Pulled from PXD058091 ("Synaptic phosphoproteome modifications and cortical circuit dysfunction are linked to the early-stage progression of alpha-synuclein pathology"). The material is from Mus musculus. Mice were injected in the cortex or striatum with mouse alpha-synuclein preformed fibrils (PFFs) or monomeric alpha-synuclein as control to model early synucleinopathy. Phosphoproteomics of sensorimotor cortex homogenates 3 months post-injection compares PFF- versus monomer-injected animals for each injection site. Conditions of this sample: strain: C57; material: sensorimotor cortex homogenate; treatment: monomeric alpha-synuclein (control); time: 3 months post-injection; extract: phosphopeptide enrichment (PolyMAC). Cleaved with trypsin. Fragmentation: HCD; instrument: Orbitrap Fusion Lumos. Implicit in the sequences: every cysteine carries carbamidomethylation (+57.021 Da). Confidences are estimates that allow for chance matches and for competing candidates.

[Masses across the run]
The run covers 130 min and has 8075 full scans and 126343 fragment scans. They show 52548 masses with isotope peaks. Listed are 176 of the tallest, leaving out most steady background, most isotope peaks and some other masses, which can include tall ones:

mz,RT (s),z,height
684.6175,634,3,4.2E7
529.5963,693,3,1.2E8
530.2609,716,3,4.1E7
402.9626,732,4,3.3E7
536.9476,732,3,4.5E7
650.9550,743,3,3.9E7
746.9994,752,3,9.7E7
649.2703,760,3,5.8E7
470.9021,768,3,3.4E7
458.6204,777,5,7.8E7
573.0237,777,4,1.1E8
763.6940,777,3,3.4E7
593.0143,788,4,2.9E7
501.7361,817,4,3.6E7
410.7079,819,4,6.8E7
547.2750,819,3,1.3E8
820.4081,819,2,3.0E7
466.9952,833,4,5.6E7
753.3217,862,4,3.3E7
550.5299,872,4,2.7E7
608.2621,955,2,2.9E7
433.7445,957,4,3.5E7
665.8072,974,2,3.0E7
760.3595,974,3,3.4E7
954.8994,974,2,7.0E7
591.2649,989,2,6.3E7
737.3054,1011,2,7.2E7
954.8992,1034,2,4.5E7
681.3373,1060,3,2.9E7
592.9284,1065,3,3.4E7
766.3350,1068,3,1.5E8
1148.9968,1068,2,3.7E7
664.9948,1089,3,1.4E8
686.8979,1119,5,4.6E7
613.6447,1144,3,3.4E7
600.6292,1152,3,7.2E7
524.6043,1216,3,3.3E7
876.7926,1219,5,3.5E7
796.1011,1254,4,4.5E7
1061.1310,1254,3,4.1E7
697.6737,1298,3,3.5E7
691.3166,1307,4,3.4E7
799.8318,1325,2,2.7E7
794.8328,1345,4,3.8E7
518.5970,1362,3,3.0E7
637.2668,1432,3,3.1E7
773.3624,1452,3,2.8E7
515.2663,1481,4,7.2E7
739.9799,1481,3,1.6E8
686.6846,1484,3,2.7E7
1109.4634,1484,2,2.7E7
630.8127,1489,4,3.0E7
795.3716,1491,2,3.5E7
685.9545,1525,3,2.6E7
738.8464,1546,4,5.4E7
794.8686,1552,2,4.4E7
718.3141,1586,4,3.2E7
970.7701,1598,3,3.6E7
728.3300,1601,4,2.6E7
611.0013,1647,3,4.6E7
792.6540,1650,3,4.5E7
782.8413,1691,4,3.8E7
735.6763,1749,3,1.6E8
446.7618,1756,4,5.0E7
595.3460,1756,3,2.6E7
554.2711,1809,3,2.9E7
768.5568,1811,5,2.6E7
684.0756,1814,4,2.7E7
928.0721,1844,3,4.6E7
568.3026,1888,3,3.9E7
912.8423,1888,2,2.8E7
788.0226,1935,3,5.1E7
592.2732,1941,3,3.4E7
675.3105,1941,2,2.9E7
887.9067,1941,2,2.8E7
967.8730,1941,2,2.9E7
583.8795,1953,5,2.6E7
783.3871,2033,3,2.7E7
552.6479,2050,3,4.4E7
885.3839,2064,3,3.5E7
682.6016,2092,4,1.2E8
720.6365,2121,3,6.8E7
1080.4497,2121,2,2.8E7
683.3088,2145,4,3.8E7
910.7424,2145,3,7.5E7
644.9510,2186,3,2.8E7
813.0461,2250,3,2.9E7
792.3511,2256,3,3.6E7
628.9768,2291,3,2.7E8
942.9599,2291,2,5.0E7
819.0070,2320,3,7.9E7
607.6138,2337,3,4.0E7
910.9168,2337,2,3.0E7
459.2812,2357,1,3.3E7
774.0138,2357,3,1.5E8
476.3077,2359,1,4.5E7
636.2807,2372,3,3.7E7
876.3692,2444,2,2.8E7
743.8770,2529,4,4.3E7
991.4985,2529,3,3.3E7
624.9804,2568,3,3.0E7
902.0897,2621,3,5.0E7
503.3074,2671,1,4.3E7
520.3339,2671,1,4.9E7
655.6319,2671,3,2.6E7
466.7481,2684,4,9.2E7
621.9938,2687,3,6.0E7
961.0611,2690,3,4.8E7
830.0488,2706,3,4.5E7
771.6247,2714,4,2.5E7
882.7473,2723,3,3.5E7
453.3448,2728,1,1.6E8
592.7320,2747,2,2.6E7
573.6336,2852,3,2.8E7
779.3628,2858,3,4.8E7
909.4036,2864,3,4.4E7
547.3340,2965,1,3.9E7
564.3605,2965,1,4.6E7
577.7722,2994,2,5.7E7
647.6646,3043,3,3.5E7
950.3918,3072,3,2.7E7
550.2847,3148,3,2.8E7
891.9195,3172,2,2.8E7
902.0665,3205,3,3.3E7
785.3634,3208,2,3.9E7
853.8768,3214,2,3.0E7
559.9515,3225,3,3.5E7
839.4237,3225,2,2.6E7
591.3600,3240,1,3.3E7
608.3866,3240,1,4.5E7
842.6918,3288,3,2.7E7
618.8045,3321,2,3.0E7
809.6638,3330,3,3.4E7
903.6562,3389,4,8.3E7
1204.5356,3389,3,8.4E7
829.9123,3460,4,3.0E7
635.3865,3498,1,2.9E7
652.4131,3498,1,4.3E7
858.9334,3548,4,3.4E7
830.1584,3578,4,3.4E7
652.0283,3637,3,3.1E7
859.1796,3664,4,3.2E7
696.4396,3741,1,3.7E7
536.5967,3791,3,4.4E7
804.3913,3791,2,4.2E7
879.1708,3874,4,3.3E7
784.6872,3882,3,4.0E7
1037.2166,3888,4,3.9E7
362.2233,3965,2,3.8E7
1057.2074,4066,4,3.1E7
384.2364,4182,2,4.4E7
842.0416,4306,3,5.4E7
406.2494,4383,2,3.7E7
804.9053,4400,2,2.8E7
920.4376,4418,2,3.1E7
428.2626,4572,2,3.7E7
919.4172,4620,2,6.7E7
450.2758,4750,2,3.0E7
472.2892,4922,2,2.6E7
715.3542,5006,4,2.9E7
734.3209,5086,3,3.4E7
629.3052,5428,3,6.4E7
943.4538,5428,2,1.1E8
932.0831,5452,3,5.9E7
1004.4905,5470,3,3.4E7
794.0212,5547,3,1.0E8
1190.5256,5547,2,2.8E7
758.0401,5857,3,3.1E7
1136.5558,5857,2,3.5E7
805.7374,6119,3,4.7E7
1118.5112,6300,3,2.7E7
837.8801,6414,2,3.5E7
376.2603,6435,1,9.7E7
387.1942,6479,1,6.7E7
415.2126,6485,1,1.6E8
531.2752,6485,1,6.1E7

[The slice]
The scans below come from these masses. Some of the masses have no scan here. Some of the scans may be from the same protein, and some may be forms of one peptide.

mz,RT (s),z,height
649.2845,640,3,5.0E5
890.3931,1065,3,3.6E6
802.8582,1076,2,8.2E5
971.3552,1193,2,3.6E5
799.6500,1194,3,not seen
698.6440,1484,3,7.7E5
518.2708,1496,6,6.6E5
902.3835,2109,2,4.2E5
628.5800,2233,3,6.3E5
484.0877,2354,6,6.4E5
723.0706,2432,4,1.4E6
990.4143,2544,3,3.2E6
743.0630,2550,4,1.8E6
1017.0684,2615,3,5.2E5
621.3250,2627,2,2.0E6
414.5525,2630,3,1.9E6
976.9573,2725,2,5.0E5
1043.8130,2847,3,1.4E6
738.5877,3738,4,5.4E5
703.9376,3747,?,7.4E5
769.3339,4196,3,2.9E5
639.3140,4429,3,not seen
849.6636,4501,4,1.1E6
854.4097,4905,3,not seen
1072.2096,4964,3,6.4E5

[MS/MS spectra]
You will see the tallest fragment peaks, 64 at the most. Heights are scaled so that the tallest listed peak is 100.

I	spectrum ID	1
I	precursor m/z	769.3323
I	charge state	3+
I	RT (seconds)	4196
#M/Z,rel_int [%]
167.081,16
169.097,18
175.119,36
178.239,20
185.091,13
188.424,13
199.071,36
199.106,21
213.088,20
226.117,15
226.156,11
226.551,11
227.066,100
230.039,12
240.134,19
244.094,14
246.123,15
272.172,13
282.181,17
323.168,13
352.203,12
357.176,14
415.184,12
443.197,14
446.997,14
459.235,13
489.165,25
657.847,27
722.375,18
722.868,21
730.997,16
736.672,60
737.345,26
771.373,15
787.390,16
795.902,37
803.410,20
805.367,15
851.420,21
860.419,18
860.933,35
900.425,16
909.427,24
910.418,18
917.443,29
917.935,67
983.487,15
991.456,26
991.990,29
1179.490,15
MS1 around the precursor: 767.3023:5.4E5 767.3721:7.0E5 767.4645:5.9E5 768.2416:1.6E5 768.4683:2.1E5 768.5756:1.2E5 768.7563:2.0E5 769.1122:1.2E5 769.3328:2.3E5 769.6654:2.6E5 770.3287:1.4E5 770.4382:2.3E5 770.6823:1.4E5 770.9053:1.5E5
Explained peaks:
* 175.119 = y1 +R
* 803.410 = y6
* 917.443 = y7 +N
* 657.847 = y10²⁺ +RQL
* 722.375 = y11²⁺ +E
* 795.902 = y12²⁺ +F
* 860.419 = y13²⁺ +E
* 917.935 = y14²⁺ +D
* 991.456 = y15²⁺ +F
* 900.425 = y7-NH3
* 787.390 = y12-NH3²⁺
* 851.420 = y13-H2O²⁺
* 909.427 = y14-NH3²⁺
* 227.066 = b2-H3PO4
* 489.165 = b4-H3PO4
* 736.672 = p-H3PO4³⁺
* 244.094 = int(NE)
* 357.176 = int(LNE)
Peptide call: (+42.01)-S(+79.97)DFDEFERQLNENKQER
Conf.: very strong
Protein: Splicing factor U2AF 65 kDa subunit (U2af2, P26369)

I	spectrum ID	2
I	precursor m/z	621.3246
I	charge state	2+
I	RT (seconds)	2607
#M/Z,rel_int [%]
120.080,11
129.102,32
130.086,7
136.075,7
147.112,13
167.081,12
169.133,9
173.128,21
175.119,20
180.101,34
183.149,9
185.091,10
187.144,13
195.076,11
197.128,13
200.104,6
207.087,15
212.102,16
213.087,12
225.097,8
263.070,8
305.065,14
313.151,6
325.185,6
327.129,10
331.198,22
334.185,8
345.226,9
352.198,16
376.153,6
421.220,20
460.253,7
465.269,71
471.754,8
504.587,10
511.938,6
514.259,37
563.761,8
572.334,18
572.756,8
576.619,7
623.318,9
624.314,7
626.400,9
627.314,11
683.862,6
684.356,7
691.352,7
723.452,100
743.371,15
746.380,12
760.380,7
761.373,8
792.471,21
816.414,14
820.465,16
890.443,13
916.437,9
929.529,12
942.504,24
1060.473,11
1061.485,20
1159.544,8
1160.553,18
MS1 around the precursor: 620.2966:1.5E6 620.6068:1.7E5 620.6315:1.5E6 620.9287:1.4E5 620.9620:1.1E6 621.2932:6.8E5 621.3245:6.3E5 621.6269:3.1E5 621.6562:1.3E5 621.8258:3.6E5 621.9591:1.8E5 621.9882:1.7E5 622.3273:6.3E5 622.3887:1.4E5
Explained peaks:
* 175.119 = y1 +R
* 626.400 = y5
* 723.452 = y6 +P
* 890.443 = y7 +S(+79.97)
* 514.259 = y8²⁺ +H
* 352.198 = b3 +TLH
* 792.471 = y7-H3PO4
* 929.529 = y8-H3PO4
* 465.269 = y8-H3PO4²⁺
* 197.128 = b2-H2O
* 334.185 = b3-H2O
* 421.220 = b4-H3PO4
* 187.144 = a2
* 572.334 = p-H3PO4²⁺
Peptide call: TLHS(+79.97)PPLQLR
Conf.: very strong
Protein: Inositol hexakisphosphate and diphosphoinositol-pentakisphosphate kinase 1 (Ppip5k1, A2ARP1)

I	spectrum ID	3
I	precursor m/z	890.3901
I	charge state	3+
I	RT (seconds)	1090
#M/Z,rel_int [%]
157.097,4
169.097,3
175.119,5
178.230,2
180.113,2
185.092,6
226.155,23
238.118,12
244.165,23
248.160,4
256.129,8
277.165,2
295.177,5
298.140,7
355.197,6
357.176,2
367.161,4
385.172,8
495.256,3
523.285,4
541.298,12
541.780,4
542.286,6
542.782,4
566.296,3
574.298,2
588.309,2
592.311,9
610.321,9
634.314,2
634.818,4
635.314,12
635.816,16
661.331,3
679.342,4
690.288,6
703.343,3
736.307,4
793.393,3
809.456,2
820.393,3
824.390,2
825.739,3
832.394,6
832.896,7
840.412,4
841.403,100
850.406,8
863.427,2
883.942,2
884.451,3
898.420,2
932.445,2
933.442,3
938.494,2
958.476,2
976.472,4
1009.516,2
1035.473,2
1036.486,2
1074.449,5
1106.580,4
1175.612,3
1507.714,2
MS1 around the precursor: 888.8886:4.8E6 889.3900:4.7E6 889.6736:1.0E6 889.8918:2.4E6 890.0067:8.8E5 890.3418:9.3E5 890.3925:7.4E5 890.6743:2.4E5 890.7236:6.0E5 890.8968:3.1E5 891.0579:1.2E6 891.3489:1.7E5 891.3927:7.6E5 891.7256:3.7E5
Explained peaks:
* 175.119 = y1 +R
* 635.314 = b5
* 850.406 = b8 +GGT
* 832.394 = b8-H2O
* 933.442 = b9-H3PO4
Peptide call: FCTLLGGTT(+79.97)ADAMCPILEFEADR via the M+1 peak
Conf.: very weak
Runners-up: PASVSENHDAGPDGDKREDDAESGGR via the M+1 peak (very weak); FCTLLGGT(+79.97)TADAMCPILEFEADR via the M+1 peak (very weak)
Protein: V-type proton ATPase subunit d 1 (Atp6v0d1, P51863), if the peptide is right

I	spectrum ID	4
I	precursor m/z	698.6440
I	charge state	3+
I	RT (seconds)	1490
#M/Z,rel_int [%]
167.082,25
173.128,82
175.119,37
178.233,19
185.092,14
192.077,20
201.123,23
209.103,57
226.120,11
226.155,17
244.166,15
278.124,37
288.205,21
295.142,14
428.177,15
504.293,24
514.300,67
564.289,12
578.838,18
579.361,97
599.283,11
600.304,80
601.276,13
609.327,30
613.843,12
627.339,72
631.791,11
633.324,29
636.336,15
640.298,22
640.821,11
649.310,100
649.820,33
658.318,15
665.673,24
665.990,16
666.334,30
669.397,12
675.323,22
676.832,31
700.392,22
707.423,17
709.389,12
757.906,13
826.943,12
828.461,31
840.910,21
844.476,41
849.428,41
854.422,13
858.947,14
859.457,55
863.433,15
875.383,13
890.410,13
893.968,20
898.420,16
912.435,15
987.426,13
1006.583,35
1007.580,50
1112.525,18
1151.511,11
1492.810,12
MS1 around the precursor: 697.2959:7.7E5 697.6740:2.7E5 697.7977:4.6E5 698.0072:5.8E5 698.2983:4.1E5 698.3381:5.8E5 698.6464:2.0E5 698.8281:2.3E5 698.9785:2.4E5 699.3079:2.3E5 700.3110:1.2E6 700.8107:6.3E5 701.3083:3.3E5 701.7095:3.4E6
Explained peaks:
* 175.119 = y1 +R
* 288.205 = y2 +L
* 514.300 = y4 +PE
* 828.461 = y7 +EGK
* 609.327 = y11²⁺
* 201.123 = b2 +TV
* 700.392 = y13-H3PO4²⁺
* 898.420 = y16-H3PO4²⁺
* 173.128 = a2
* 665.990 = p-H3PO4³⁺
Peptide call: TVS(+79.97)DNS(+79.97)LSSSKEGKPELR
Conf.: very weak
Runners-up: TVS(+79.97)DNSLS(+79.97)SSKEGKPELR (very weak); TVS(+79.97)DNSLSS(+79.97)SKEGKPELR (very weak); TVS(+79.97)DNSLSSS(+79.97)KEGKPELR (very weak)
The site of the modification is ambiguous.
Protein: Formin-binding protein 1 (Fnbp1, Q80TY0), if the peptide is right

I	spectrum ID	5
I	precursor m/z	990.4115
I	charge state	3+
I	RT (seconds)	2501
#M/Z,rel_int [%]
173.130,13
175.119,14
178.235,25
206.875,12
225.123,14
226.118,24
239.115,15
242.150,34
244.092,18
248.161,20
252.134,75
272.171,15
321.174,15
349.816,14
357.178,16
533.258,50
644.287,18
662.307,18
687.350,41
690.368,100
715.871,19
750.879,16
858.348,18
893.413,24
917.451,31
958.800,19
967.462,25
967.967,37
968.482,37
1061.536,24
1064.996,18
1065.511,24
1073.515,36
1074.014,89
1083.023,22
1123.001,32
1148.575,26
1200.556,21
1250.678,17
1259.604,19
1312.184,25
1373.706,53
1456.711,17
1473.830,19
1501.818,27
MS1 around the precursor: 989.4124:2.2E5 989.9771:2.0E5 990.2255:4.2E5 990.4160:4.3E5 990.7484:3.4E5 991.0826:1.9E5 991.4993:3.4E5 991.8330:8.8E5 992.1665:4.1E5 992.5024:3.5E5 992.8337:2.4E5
Explained peaks:
* 175.119 = y1 +R
* 272.171 = y2 +P
* 690.368 = y6
* 242.150 = b2 +LQ
* 357.178 = b3 +D
* 1073.515 = y20-H3PO4²⁺
* 225.123 = b2-NH3
* 1074.014 = y20-H3PO4²⁺ isotope
Peptide call: LQDS(+79.97)SDPDTGSEEEVSSRLS(+79.97)PPHSPR
Conf.: very weak
Runners-up: LQDSS(+79.97)DPDTGSEEEVSSRLS(+79.97)PPHSPR (very weak); LQDS(+79.97)SDPDTGSEEEVSS(+79.97)RLSPPHSPR (very weak); LQDS(+79.97)SDPDTGSEEEVS(+79.97)SRLSPPHSPR (very weak)
The site of the modification is ambiguous.
Protein: Rho guanine nucleotide exchange factor 2 (Arhgef2, Q60875), if the peptide is right

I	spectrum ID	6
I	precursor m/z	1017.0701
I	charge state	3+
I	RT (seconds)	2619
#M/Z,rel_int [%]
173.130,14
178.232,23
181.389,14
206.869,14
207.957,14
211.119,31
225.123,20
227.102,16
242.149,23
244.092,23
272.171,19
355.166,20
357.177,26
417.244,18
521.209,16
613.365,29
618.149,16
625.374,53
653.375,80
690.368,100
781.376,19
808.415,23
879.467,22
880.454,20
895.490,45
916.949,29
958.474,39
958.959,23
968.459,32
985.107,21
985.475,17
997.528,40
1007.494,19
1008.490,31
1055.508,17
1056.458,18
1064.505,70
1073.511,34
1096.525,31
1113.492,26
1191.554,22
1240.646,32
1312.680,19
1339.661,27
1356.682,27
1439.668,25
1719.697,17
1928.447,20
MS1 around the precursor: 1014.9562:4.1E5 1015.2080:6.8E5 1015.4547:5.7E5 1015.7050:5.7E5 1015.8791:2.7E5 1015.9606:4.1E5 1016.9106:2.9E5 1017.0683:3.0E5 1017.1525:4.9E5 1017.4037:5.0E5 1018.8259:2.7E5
Explained peaks:
* 272.171 = y2 +PR
* 690.368 = y6
* 1056.458 = y18²⁺
* 242.149 = b2 +LQ
* 357.177 = b3 +D
* 916.949 = y17-H3PO4²⁺
* 1113.492 = y20-H3PO4²⁺
* 225.123 = b2-NH3
Peptide call: LQDSS(+79.97)DPDT(+79.97)GSEEEVSSRLS(+79.97)PPHSPR
Conf.: very weak
Runners-up: LQDS(+79.97)SDPDT(+79.97)GSEEEVSSRLS(+79.97)PPHSPR (very weak); LQDS(+79.97)S(+79.97)DPDTGSEEEVSSRLS(+79.97)PPHSPR (very weak)
The site of the modification is ambiguous.
Protein: Rho guanine nucleotide exchange factor 2 (Arhgef2, Q60875), if the peptide is right

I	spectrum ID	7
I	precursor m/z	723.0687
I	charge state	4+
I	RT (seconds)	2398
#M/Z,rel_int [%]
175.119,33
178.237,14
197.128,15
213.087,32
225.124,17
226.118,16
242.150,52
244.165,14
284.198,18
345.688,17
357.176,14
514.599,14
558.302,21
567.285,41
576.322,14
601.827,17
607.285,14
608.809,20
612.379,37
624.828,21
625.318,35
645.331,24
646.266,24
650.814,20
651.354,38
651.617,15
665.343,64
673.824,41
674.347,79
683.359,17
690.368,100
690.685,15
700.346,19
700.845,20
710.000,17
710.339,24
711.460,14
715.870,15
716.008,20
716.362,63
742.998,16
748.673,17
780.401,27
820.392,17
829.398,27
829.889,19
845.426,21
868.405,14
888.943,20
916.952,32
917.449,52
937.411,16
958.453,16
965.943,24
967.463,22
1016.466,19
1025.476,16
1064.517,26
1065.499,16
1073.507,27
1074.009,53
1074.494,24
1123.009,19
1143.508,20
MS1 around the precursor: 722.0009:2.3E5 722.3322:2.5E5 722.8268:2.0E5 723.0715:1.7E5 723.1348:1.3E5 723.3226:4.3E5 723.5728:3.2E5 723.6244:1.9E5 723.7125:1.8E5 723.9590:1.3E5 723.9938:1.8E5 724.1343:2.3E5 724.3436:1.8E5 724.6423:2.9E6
Explained peaks:
* 175.119 = y1 +R
* 690.368 = y6
* 345.688 = y6²⁺
* 607.285 = y10²⁺
* 650.814 = y11²⁺ +S
* 700.346 = y12²⁺ +V
* 829.398 = y14²⁺ +EE
* 937.411 = y16²⁺ +SE
* 965.943 = y17²⁺ +G
* 1016.466 = y18²⁺ +T
* 748.673 = y20³⁺ +PD
* 242.150 = b2 +LQ
* 357.176 = b3 +D
* 646.266 = b6 +SSD
* 558.302 = y10-H3PO4²⁺
* 601.827 = y11-H3PO4²⁺
* 651.354 = y12-H3PO4²⁺
* 715.870 = y13-H3PO4²⁺
* 780.401 = y14-H3PO4²⁺
* 820.392 = y14-H2O²⁺
* 916.952 = y17-H3PO4²⁺
* 967.463 = y18-H3PO4²⁺
* 1073.507 = y20-H3PO4²⁺
* 225.124 = b2-NH3
* 700.845 = y12²⁺ isotope
* 917.449 = y17-H3PO4²⁺ isotope
* 1074.009 = y20-H3PO4²⁺ isotope
Peptide call: LQDSSDPDTGSEEEVSSRLS(+79.97)PPHSPR
Conf.: moderate
Runners-up: LQDSSDPDTGSEEEVSS(+79.97)RLSPPHSPR (very weak); LQDSSDPDTGSEEEVS(+79.97)SRLSPPHSPR (very weak)
The site of the modification is ambiguous.
Protein: Rho guanine nucleotide exchange factor 2 (Arhgef2, Q60875)

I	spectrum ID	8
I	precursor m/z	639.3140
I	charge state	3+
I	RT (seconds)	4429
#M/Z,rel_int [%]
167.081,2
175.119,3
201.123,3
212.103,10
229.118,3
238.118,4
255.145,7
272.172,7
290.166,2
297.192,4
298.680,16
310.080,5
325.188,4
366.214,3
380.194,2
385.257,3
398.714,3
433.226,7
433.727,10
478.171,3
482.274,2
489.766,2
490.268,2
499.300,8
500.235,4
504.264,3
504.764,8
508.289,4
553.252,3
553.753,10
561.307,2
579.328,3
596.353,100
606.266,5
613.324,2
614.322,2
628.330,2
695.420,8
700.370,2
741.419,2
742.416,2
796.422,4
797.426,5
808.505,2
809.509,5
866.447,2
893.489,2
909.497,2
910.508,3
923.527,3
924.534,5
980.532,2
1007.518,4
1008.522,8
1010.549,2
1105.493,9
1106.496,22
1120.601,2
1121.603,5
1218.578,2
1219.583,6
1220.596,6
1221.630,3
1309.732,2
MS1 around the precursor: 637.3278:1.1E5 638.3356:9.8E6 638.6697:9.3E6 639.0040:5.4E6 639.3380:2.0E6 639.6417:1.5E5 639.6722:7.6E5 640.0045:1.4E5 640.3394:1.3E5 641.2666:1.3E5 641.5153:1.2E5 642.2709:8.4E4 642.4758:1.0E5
Explained peaks: no assignments
Peptide call: unassigned

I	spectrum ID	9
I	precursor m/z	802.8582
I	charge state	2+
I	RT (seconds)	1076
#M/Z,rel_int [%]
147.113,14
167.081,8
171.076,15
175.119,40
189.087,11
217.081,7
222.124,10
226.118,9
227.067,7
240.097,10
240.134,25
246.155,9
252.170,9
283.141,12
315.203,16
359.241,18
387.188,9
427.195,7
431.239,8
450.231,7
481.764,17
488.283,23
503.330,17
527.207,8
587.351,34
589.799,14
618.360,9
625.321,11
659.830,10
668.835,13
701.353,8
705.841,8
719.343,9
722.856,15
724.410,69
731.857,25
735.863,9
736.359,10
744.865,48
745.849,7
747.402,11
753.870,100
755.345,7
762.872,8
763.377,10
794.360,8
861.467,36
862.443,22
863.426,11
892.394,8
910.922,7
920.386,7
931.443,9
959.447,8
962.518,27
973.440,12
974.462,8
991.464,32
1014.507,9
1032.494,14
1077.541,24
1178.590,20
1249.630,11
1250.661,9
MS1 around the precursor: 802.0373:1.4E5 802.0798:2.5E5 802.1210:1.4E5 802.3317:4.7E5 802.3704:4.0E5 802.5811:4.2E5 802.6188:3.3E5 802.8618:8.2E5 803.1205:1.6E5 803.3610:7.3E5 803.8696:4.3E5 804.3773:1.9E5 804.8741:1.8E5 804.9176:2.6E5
Explained peaks:
* 175.119 = y1 +R
* 246.155 = y2 +A
* 359.241 = y3 +L
* 488.283 = y4 +E
* 587.351 = y5 +V
* 724.410 = y6 +H
* 861.467 = y7 +H
* 431.239 = y7²⁺
* 962.518 = y8 +T
* 481.764 = y8²⁺
* 1077.541 = y9 +D
* 1178.590 = y10 +T
* 589.799 = y10²⁺
* 1249.630 = y11 +A
* 625.321 = y11²⁺
* 189.087 = b2 +ST
* 659.830 = y12-H3PO4²⁺
* 171.076 = b2-H2O
* 920.386 = b9-H3PO4
* 753.870 = p-H3PO4²⁺
* 217.081 = int(TD)
Peptide call: STS(+79.97)ATDTHHVELAR
Conf.: weak
Runners-up: ST(+79.97)SATDTHHVELAR (very weak); S(+79.97)TSATDTHHVELAR (very weak)
The site of the modification is ambiguous.
Protein: Branched-chain alpha-ketoacid dehydrogenase kinase (Bckdk, O55028)

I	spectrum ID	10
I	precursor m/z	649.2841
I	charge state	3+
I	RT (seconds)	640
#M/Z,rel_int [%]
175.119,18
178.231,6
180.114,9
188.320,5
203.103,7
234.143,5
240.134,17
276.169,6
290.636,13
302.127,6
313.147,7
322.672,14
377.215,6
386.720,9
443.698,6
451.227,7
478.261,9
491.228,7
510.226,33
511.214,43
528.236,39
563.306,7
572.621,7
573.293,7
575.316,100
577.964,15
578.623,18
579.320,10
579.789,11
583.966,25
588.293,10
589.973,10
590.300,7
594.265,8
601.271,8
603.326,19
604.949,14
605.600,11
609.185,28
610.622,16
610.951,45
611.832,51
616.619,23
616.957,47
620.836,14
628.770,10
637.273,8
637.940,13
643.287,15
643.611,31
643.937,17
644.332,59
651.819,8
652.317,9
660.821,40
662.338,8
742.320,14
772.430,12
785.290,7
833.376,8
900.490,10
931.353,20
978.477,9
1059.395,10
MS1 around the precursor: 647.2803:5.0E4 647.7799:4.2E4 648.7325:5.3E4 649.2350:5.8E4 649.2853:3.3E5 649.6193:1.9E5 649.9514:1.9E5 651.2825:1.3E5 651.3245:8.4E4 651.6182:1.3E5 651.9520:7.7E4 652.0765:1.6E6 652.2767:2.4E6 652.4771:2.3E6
Explained peaks:
* 175.119 = y1 +R
* 276.169 = y2 +T
* 377.215 = y3 +T
* 478.261 = y4 +T
* 575.316 = y5 +P
* 742.320 = y6 +S(+79.97)
* 660.821 = y11²⁺
* 644.332 = y6-H3PO4
* 322.672 = y6-H3PO4²⁺
* 772.430 = y7-H3PO4
* 386.720 = y7-H3PO4²⁺
* 900.490 = y8-H3PO4
* 491.228 = y8-NH3²⁺
* 563.306 = y10-H3PO4²⁺
* 611.832 = y11-H3PO4²⁺
* 651.819 = y11-H2O²⁺
* 652.317 = y11-NH3²⁺
* 528.236 = b4-H3PO4
* 609.185 = b4-NH3
* 313.147 = b5-H3PO4²⁺
* 931.353 = b7-NH3
* 1059.395 = b8-NH3
* 594.265 = b9-NH3²⁺
* 637.273 = b10-H3PO4²⁺
* 616.619 = p-H3PO4³⁺
* 643.287 = p-H2O³⁺
* 643.611 = p-NH3³⁺
* 203.103 = int(TT)
* 616.957 = p-H3PO4³⁺ isotope
Peptide call: QCRT(+79.97)PPQQKS(+79.97)PTTTR
Conf.: very strong
Protein: DENN domain-containing protein 5B (Dennd5b, A2RSQ0)

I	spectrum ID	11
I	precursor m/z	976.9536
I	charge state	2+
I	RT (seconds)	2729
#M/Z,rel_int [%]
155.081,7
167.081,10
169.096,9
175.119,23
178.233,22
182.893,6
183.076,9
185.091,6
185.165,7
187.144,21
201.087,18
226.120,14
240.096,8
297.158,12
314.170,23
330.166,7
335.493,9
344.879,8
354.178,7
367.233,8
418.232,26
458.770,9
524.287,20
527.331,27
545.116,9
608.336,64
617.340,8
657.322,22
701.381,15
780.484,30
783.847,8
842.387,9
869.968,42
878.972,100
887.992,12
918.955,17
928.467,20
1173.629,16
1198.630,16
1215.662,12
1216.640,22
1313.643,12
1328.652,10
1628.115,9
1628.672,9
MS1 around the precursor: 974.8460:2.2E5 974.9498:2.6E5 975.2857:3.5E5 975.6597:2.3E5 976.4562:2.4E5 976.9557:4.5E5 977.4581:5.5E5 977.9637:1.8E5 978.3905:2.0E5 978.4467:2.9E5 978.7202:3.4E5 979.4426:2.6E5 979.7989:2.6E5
Explained peaks:
* 175.119 = y1 +R
* 527.331 = y5
* 780.484 = y7 +PR
* 201.087 = b2 +EA
* 314.170 = b3 +L
* 1313.643 = y12-H3PO4
* 657.322 = y12-H3PO4²⁺
* 183.076 = b2-H2O
Peptide call: EALVEPAS(+79.97)ES(+79.97)PRPALAR
Conf.: strong
Protein: Na(+)/H(+) exchange regulatory cofactor NHE-RF1 (Nherf1, P70441)

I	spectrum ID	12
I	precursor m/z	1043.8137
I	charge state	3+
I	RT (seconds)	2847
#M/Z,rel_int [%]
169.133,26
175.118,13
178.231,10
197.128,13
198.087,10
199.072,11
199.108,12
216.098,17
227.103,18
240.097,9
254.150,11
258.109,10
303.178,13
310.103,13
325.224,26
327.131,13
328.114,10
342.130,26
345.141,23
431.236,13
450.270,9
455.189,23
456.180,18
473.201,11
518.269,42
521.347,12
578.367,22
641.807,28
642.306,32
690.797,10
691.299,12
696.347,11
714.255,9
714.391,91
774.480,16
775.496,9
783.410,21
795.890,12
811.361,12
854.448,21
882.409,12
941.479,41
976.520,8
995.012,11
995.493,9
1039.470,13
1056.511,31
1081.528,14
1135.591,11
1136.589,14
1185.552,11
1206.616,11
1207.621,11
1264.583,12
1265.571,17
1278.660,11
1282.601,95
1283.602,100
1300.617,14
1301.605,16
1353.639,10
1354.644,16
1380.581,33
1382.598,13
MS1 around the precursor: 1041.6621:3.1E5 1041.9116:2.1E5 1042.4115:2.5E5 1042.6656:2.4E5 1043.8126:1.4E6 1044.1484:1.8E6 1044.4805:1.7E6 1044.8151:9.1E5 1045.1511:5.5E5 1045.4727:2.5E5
Explained peaks:
* 175.118 = y1 +R
* 303.178 = y2 +Q
* 431.236 = y3 +Q
* 518.269 = y4 +S
* 714.391 = y6 +PV
* 1380.581 = y12
* 690.797 = y12²⁺
* 216.098 = b2 +QS
* 345.141 = b3 +E
* 473.201 = b4 +Q
* 783.410 = y7-H3PO4
* 854.448 = y8-H3PO4
* 941.479 = y9-H3PO4
* 1056.511 = y10-H3PO4
* 1185.552 = y11-H3PO4
* 1282.601 = y12-H3PO4
* 641.807 = y12-H3PO4²⁺
* 1353.639 = y13-H3PO4
* 198.087 = b2-H2O
* 199.072 = b2-NH3
* 327.131 = b3-H2O
* 328.114 = b3-NH3
* 455.189 = b4-H2O
* 976.520 = b9-NH3
* 169.133 = int(PV-CO)
* 197.128 = int(PV)
* 199.108 = int(PE-CO)
* 227.103 = int(PE)
* 240.097 = int(EQ-H2O)
* 254.150 = int(PVG)
* 258.109 = int(EQ)
* 325.224 = int(PVK)
* 342.130 = int(PED)
* 450.270 = int(PVGPV)
* 521.347 = int(PVKPV)
* 578.367 = int(PVKPVG)
* 642.306 = y12-H3PO4²⁺ isotope
* 691.299 = y12²⁺ isotope
* 1283.602 = y12-H3PO4 isotope
* 1354.644 = y13-H3PO4 isotope
Peptide call: QSEQPVKPVGPVMDDAAPEDSAS(+79.97)PVSQQR
Conf.: very strong
Protein: TP53-binding protein 1 (Tp53bp1, P70399)

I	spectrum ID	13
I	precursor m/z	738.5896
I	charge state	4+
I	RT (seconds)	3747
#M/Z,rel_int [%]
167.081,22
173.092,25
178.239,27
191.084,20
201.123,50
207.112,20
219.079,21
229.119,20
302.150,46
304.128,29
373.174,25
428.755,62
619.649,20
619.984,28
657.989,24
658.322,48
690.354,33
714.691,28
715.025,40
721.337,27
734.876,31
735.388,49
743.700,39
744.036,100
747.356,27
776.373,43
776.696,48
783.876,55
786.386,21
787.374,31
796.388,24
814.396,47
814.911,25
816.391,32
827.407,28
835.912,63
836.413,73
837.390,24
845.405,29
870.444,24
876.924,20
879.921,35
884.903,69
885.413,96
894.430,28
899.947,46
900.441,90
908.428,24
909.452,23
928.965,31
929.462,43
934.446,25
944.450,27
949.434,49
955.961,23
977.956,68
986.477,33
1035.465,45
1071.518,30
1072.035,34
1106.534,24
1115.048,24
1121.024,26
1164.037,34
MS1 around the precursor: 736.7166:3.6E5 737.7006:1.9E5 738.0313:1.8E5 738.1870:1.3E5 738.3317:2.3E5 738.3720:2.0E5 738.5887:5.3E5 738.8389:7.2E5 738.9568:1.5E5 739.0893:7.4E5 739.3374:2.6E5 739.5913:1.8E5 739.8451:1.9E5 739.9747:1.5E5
Explained peaks:
* 428.755 = y7²⁺
* 783.876 = y14²⁺
* 884.903 = y16²⁺ +SD
* 934.446 = y17²⁺ +V
* 977.956 = y18²⁺ +S
* 1035.465 = y19²⁺ +D
* 747.356 = y21³⁺ +GL
* 1164.037 = y22²⁺ +S
* 776.373 = y22³⁺
* 173.092 = b2 +AT
* 734.876 = y14-H3PO4²⁺
* 835.912 = y16-H3PO4²⁺
* 928.965 = y18-H3PO4²⁺
* 986.477 = y19-H3PO4²⁺
* 1071.518 = y21-H3PO4²⁺
* 1115.048 = y22-H3PO4²⁺
* 302.150 = b3-H2O
* 373.174 = int(SGLD)
* 836.413 = y16-H3PO4²⁺ isotope
* 929.462 = y18-H3PO4²⁺ isotope
Peptide call: ATFSSMSGLDSVSDSGEGRGS(+79.97)PLREVSR
Conf.: weak
Runners-up: ATFSSMSGLDSVSDS(+79.97)GEGRGSPLREVSR (weak)
The site of the modification is ambiguous.
Protein: LIM domain only 7 (Lmo7, A0AAQ4VMW3)

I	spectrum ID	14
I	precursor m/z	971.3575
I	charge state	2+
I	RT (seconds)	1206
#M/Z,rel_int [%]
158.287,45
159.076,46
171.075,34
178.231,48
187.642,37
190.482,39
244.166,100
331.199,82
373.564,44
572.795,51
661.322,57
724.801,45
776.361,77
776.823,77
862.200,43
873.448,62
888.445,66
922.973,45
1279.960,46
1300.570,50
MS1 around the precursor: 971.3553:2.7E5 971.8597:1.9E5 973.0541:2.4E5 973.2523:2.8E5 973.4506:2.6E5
Explained peaks:
* 244.166 = y2 +PK
* 331.199 = y3 +S
* 661.322 = y6 +SQD
* 888.445 = y8 +LN
* 159.076 = b2 +SA
Peptide call: SASS(+79.97)DTS(+79.97)EELNSQDSPK
Conf.: very weak
Runners-up: SASSDT(+79.97)S(+79.97)EELNSQDSPK (very weak); SASS(+79.97)DT(+79.97)SEELNSQDSPK (very weak); SAS(+79.97)SDTS(+79.97)EELNSQDSPK (very weak)
The site of the modification is ambiguous.
Protein: Na(+)/H(+) exchange regulatory cofactor NHE-RF1 (Nherf1, P70441), if the peptide is right

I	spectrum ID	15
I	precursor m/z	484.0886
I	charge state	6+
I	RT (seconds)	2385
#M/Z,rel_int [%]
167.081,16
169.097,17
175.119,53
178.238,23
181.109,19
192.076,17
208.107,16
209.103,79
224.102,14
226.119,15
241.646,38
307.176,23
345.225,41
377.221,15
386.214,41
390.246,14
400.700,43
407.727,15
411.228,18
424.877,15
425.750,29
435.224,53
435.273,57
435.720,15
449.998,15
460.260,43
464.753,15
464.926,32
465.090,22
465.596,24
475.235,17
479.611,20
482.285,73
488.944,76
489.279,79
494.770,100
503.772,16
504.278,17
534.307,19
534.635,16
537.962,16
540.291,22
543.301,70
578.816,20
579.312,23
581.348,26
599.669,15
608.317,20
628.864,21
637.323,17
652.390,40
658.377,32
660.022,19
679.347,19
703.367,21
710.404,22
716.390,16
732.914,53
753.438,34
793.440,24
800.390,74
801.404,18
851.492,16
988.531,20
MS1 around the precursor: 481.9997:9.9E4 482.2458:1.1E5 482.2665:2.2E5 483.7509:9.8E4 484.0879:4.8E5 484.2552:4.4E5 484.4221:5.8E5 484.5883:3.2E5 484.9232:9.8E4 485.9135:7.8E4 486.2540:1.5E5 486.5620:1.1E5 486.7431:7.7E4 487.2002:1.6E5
Explained peaks:
* 175.119 = y1 +R
* 345.225 = y3 +AV
* 482.285 = y4 +H
* 241.646 = y4²⁺
* 581.348 = y5 +V
* 652.390 = y6 +A
* 753.438 = y7 +T
* 377.221 = y7²⁺
* 425.750 = y8²⁺ +P
* 424.877 = y12³⁺
* 209.103 = b2 +AH
* 608.317 = b6
* 679.347 = b7 +A
* 732.914 = b14²⁺
* 488.944 = b14³⁺
* 543.301 = b15³⁺ +Y
* 460.260 = y9-H3PO4²⁺
* 503.772 = y10-H3PO4²⁺
* 181.109 = a2
* 658.377 = int(PIRPGH)
* 489.279 = b14³⁺ isotope
* 504.278 = y10-H3PO4²⁺ isotope
Peptide call: AHSAQIAKPIRPGHYPASS(+79.97)PTAVHAVR
Conf.: strong
Runners-up: AHSAQIAKPIRPGHY(+79.97)PASSPTAVHAVR (very weak)
The site of the modification is ambiguous.
Protein: Kinesin heavy chain isoform 5C (Kif5c, P28738)

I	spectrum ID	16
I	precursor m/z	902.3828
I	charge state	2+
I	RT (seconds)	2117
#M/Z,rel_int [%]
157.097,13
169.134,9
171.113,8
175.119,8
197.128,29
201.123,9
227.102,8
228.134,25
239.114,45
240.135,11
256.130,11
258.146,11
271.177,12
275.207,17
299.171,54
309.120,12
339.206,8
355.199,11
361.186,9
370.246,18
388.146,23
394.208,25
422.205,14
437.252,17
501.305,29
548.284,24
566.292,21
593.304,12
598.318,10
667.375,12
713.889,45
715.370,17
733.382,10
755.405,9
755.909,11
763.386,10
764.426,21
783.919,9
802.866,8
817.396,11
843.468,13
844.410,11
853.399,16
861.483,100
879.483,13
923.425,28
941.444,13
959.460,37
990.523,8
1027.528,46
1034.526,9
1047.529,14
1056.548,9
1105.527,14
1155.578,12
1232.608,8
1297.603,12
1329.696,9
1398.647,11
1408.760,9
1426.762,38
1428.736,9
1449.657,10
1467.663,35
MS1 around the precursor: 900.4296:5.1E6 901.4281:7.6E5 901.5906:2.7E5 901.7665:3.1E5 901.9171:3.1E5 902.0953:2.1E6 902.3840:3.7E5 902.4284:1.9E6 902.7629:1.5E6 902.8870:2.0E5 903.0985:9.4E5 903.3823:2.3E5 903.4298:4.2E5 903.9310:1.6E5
Explained peaks:
* 175.119 = y1 +R
* 593.304 = y5
* 923.425 = y9
* 1297.603 = y13
* 1398.647 = y14 +T
* 239.114 = b2 +TH
* 1105.527 = y11-H2O
* 1467.663 = y15-H3PO4
* 802.866 = y16-H3PO4²⁺
* 853.399 = p-H3PO4²⁺
Peptide call: THS(+79.97)TSSSIGSGESPFSR
Conf.: moderate
Runners-up: THSTSSS(+79.97)IGSGESPFSR (very weak); THST(+79.97)SSSIGSGESPFSR (very weak)
The site of the modification is ambiguous.
Protein: Protein NDRG3 (Ndrg3, Q9QYF9)

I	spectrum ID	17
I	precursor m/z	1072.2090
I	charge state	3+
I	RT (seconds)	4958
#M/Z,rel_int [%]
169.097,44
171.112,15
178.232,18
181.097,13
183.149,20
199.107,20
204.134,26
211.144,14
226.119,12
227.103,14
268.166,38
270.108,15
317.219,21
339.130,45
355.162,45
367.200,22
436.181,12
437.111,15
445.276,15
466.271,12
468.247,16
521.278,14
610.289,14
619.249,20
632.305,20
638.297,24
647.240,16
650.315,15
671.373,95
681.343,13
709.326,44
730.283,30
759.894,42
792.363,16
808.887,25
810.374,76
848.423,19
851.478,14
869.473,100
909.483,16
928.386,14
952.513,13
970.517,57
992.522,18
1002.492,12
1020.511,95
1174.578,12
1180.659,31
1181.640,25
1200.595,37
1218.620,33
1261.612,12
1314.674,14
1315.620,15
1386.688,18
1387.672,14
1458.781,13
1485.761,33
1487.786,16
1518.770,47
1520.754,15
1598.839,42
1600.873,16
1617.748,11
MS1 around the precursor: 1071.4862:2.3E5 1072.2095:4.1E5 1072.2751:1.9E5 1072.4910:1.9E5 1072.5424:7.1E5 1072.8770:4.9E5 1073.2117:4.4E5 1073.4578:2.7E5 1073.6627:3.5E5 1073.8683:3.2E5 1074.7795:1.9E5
Explained peaks:
* 204.134 = y2 +GK
* 317.219 = y3 +I
* 445.276 = y4 +Q
* 671.373 = y6 +PE
* 869.473 = y8 +PT
* 970.517 = y9 +T
* 1180.659 = y11 +PI
* 808.887 = y15²⁺
* 638.297 = b6
* 709.326 = b7 +A
* 355.162 = b7²⁺
* 810.374 = b8 +T
* 1020.511 = b10 +PL
* 1218.620 = b12 +PT
* 1386.688 = b14 +PA
* 1485.761 = b15 +V
* 1598.839 = b16 +L
* 952.513 = y9-H2O
* 1518.770 = y15-H3PO4
* 759.894 = y15-H3PO4²⁺
* 792.363 = b8-H2O
* 1002.492 = b10-H2O
* 1200.595 = b12-H2O
* 992.522 = a10
* 169.097 = int(PA)
* 171.112 = int(AV)
* 181.097 = int(TP-H2O)
* 183.149 = int(PL-CO)
* 199.107 = int(TP)
* 211.144 = int(PL)
* 227.103 = int(PE)
* 268.166 = int(PAV)
* 270.108 = int(PGD)
* 367.200 = int(PTPA)
* 468.247 = int(PEQI)
* 647.240 = int(PGDS(+79.97)PI)
Peptide call: GDLSQHATPLPTPAVLPGDS(+79.97)PITPTPEQIGK
Conf.: very strong
Protein: Target of Myb1 membrane trafficking protein (Tom1, O88746)

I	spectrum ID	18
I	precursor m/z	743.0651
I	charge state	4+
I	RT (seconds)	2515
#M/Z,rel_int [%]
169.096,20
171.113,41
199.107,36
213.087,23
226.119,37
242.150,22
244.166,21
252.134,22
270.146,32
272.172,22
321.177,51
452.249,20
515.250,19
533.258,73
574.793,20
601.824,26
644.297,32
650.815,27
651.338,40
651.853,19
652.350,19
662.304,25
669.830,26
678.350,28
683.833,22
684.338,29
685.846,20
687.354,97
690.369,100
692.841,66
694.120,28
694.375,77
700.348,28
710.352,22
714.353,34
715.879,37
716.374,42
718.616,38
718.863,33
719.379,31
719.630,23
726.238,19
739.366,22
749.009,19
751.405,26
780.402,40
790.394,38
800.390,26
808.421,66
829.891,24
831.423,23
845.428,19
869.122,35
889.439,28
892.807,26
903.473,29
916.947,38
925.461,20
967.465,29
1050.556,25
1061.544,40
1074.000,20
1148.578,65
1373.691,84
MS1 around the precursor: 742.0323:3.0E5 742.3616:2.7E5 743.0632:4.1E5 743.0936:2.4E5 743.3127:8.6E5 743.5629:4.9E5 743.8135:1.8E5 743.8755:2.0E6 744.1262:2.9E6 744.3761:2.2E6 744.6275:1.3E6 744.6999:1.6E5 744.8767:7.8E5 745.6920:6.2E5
Explained peaks:
* 272.172 = y2 +PR
* 690.369 = y6
* 650.815 = y11²⁺
* 700.348 = y12²⁺ +V
* 644.297 = y17³⁺
* 242.150 = b2 +LQ
* 726.238 = b6
* 601.824 = y11-H3PO4²⁺
* 715.879 = y13-H3PO4²⁺
* 780.402 = y14-H3PO4²⁺
* 916.947 = y17-H3PO4²⁺
* 967.465 = y18-H3PO4²⁺
* 716.374 = y13-H3PO4²⁺ isotope
Peptide call: LQDS(+79.97)SDPDTGSEEEVSSRLS(+79.97)PPHSPR
Conf.: very weak
Runners-up: LQDSS(+79.97)DPDTGSEEEVSSRLS(+79.97)PPHSPR (very weak); LQDS(+79.97)SDPDTGSEEEVS(+79.97)SRLSPPHSPR (very weak); LQDS(+79.97)SDPDTGSEEEVSS(+79.97)RLSPPHSPR (very weak)
The site of the modification is ambiguous.
Protein: Rho guanine nucleotide exchange factor 2 (Arhgef2, Q60875), if the peptide is right

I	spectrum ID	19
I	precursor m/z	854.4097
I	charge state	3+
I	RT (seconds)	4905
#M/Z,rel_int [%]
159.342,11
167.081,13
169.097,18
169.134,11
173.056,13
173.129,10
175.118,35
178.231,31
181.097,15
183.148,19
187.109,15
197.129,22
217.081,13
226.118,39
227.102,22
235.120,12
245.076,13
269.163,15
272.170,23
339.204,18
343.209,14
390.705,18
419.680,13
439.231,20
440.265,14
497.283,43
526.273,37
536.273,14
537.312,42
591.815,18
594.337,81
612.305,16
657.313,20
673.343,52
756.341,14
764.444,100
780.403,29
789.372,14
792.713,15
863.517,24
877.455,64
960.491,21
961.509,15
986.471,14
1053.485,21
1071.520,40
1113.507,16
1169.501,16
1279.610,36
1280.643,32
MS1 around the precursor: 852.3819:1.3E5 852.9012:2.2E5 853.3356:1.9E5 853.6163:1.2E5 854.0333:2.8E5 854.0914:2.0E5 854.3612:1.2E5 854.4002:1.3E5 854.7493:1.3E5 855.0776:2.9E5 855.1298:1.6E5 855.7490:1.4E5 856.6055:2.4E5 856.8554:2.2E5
Explained peaks:
* 175.118 = y1 +R
* 272.170 = y2 +P
* 343.209 = y3 +A
* 440.265 = y4 +P
* 537.312 = y5 +P
* 269.163 = y5²⁺
* 594.337 = y6 +G
* 764.444 = y8 +GL
* 863.517 = y9 +V
* 1279.610 = y13
* 526.273 = b5
* 673.343 = b6 +F
* 1169.501 = b10
* 961.509 = y10-NH3
* 1071.520 = b10-H3PO4
* 536.273 = b10-H3PO4²⁺
* 169.097 = int(PA)
* 173.056 = int(GD)
* 217.081 = int(TD)
* 245.076 = int(DE)
Peptide call: RNSPAFLS(+79.97)TDLGDEDVGLGPPAPR
Conf.: strong
Runners-up: RNSPAFLST(+79.97)DLGDEDVGLGPPAPR (very weak)
The site of the modification is ambiguous.
Protein: SH3 and multiple ankyrin repeat domains protein 2 (Shank2, Q80Z38)

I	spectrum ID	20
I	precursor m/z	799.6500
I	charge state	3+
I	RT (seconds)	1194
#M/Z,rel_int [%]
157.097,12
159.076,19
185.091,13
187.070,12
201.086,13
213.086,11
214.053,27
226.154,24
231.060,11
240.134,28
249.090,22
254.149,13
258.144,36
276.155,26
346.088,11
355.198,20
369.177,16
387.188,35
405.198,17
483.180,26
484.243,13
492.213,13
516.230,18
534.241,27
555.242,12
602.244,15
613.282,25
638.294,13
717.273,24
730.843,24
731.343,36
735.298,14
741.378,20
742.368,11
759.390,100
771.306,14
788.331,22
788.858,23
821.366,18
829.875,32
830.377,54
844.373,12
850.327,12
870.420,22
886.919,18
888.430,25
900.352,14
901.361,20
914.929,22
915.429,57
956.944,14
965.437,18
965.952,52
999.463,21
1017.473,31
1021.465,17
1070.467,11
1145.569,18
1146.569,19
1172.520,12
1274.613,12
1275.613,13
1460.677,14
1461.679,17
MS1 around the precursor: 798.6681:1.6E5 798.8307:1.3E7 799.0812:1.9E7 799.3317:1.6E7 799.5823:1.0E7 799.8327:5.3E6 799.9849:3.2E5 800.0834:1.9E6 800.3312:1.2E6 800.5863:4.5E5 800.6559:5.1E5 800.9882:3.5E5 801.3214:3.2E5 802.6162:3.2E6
Explained peaks: no assignments
Peptide call: no peptide assigned

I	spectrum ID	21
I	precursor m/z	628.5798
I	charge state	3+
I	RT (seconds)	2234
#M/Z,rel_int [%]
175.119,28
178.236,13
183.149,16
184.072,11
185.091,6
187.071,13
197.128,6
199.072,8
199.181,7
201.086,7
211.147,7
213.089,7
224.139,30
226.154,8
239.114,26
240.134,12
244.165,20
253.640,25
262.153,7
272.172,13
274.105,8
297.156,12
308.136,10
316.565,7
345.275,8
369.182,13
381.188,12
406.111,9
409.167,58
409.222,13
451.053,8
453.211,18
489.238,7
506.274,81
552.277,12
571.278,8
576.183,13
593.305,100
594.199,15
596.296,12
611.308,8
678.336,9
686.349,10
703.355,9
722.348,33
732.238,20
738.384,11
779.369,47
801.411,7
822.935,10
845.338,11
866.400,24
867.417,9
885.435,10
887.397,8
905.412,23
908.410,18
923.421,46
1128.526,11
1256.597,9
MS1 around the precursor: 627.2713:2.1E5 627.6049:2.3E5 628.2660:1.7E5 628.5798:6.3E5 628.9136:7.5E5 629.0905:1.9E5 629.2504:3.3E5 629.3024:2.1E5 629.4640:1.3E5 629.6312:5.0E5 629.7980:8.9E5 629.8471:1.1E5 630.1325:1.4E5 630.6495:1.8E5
Explained peaks:
* 175.119 = y1 +R
* 262.153 = y2 +S
* 409.222 = y3 +F
* 506.274 = y4 +P
* 253.640 = y4²⁺
* 593.305 = y5 +S
* 297.156 = y5²⁺
* 722.348 = y6 +E
* 779.369 = y7 +G
* 866.400 = y8 +S
* 923.421 = y9 +G
* 239.114 = b2 +TH
* 406.111 = b3 +S(+79.97)
* 594.199 = b5 +TS
* 381.188 = y7-H2O²⁺
* 905.412 = y9-H2O
* 453.211 = y9-H2O²⁺
* 308.136 = b3-H3PO4
* 576.183 = b5-H2O
* 185.091 = int(SP)
* 187.071 = int(GE)
* 274.105 = int(SGE)
Peptide call: THS(+79.97)TSS(+79.97)SIGSGESPFSR
Conf.: very weak
Runners-up: THS(+79.97)TS(+79.97)SSIGSGESPFSR (very weak); THS(+79.97)TSSS(+79.97)IGSGESPFSR (very weak); THS(+79.97)T(+79.97)SSSIGSGESPFSR (very weak)
The site of the modification is ambiguous.
Protein: Protein NDRG3 (Ndrg3, Q9QYF9)

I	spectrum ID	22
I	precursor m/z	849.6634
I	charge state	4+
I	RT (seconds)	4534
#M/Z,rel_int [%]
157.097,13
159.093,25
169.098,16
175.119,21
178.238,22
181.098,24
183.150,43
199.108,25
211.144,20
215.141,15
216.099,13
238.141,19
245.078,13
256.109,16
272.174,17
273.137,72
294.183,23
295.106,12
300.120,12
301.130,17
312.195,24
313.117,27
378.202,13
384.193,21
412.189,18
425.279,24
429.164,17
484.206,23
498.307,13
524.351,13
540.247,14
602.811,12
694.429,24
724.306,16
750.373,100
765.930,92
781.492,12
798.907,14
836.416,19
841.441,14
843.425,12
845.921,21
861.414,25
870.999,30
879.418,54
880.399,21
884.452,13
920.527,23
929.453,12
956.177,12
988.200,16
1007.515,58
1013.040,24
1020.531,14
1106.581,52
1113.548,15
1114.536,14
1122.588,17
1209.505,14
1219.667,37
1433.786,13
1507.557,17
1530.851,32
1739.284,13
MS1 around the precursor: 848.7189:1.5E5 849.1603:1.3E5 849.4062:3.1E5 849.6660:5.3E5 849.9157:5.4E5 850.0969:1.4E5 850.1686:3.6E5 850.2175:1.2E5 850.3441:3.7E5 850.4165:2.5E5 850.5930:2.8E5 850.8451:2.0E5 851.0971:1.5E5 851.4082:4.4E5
Explained peaks:
* 378.202 = y4
* 750.373 = y8
* 879.418 = y9 +E
* 1007.515 = y10 +K
* 1106.581 = y11 +V
* 1219.667 = y12 +I
* 1433.786 = y14 +TI
* 1530.851 = y15 +P
* 765.930 = y15²⁺
* 870.999 = y17²⁺ +PI
* 216.099 = b2 +QS
* 313.117 = b3-NH3
* 412.189 = b4-NH3
* 540.247 = b5-H2O
* 294.183 = int(IPT-H2O)
* 312.195 = int(IPT)
* 425.279 = int(IPTI)
* 524.351 = int(PTIIV)
Peptide call: QSNVEDS(+79.97)PEKTCSIPIPTIIVKEPSTSSSGK
Conf.: weak
Runners-up: QSNVEDSPEKTCS(+79.97)IPIPTIIVKEPSTSSSGK (very weak); QSNVEDSPEKT(+79.97)CSIPIPTIIVKEPSTSSSGK (very weak)
The site of the modification is ambiguous.
Protein: SH3 and multiple ankyrin repeat domains protein 2 (Shank2, Q80Z38)

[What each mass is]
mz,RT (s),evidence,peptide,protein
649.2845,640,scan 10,QCRT(+79.97)PPQQKS(+79.97)PTTTR,Dennd5b
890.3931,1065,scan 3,FCTLLGGTT(+79.97)ADAMCPILEFEADR via the M+1 peak (only a guess),"Atp6v0d1, if the peptide is right"
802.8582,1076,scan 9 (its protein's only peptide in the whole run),STS(+79.97)ATDTHHVELAR (site uncertain),Bckdk (rests on one peptide)
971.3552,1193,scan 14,SASS(+79.97)DTS(+79.97)EELNSQDSPK (only a guess),"Nherf1, if the peptide is right"
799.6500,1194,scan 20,unlabelled,-
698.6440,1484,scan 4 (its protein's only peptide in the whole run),TVS(+79.97)DNS(+79.97)LSSSKEGKPELR (only a guess),"Fnbp1, if the peptide is right (rests on one peptide)"
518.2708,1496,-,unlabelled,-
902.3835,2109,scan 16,THS(+79.97)TSSSIGSGESPFSR (site uncertain),Ndrg3
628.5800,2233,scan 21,THS(+79.97)TSS(+79.97)SIGSGESPFSR (site uncertain),Ndrg3
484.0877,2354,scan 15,AHSAQIAKPIRPGHYPASS(+79.97)PTAVHAVR (site uncertain),Kif5c
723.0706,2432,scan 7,LQDSSDPDTGSEEEVSSRLS(+79.97)PPHSPR (site uncertain),Arhgef2
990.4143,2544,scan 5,LQDS(+79.97)SDPDTGSEEEVSSRLS(+79.97)PPHSPR (only a guess),"Arhgef2, if the peptide is right"
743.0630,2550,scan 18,LQDS(+79.97)SDPDTGSEEEVSSRLS(+79.97)PPHSPR (only a guess),"Arhgef2, if the peptide is right"
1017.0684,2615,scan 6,LQDSS(+79.97)DPDT(+79.97)GSEEEVSSRLS(+79.97)PPHSPR (only a guess),"Arhgef2, if the peptide is right"
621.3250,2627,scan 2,TLHS(+79.97)PPLQLR,Ppip5k1
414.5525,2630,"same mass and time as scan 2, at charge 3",TLHS(+79.97)PPLQLR,Ppip5k1
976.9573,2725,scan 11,EALVEPAS(+79.97)ES(+79.97)PRPALAR,Nherf1
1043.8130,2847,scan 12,QSEQPVKPVGPVMDDAAPEDSAS(+79.97)PVSQQR,Tp53bp1
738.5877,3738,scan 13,ATFSSMSGLDSVSDSGEGRGS(+79.97)PLREVSR (site uncertain),Lmo7
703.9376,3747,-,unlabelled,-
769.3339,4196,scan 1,(+42.01)-S(+79.97)DFDEFERQLNENKQER,U2af2
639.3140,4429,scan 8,unlabelled,-
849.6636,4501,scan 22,QSNVEDS(+79.97)PEKTCSIPIPTIIVKEPSTSSSGK (site uncertain),Shank2
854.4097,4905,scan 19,RNSPAFLS(+79.97)TDLGDEDVGLGPPAPR (site uncertain),Shank2
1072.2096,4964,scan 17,GDLSQHATPLPTPAVLPGDS(+79.97)PITPTPEQIGK,Tom1

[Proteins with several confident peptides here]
- Scans 19 and 22: 2 peptides of SH3 and multiple ankyrin repeat domains protein 2 (Shank2, Q80Z38). These scans cover residues 642-672 and 722-745 of its 1476 residues.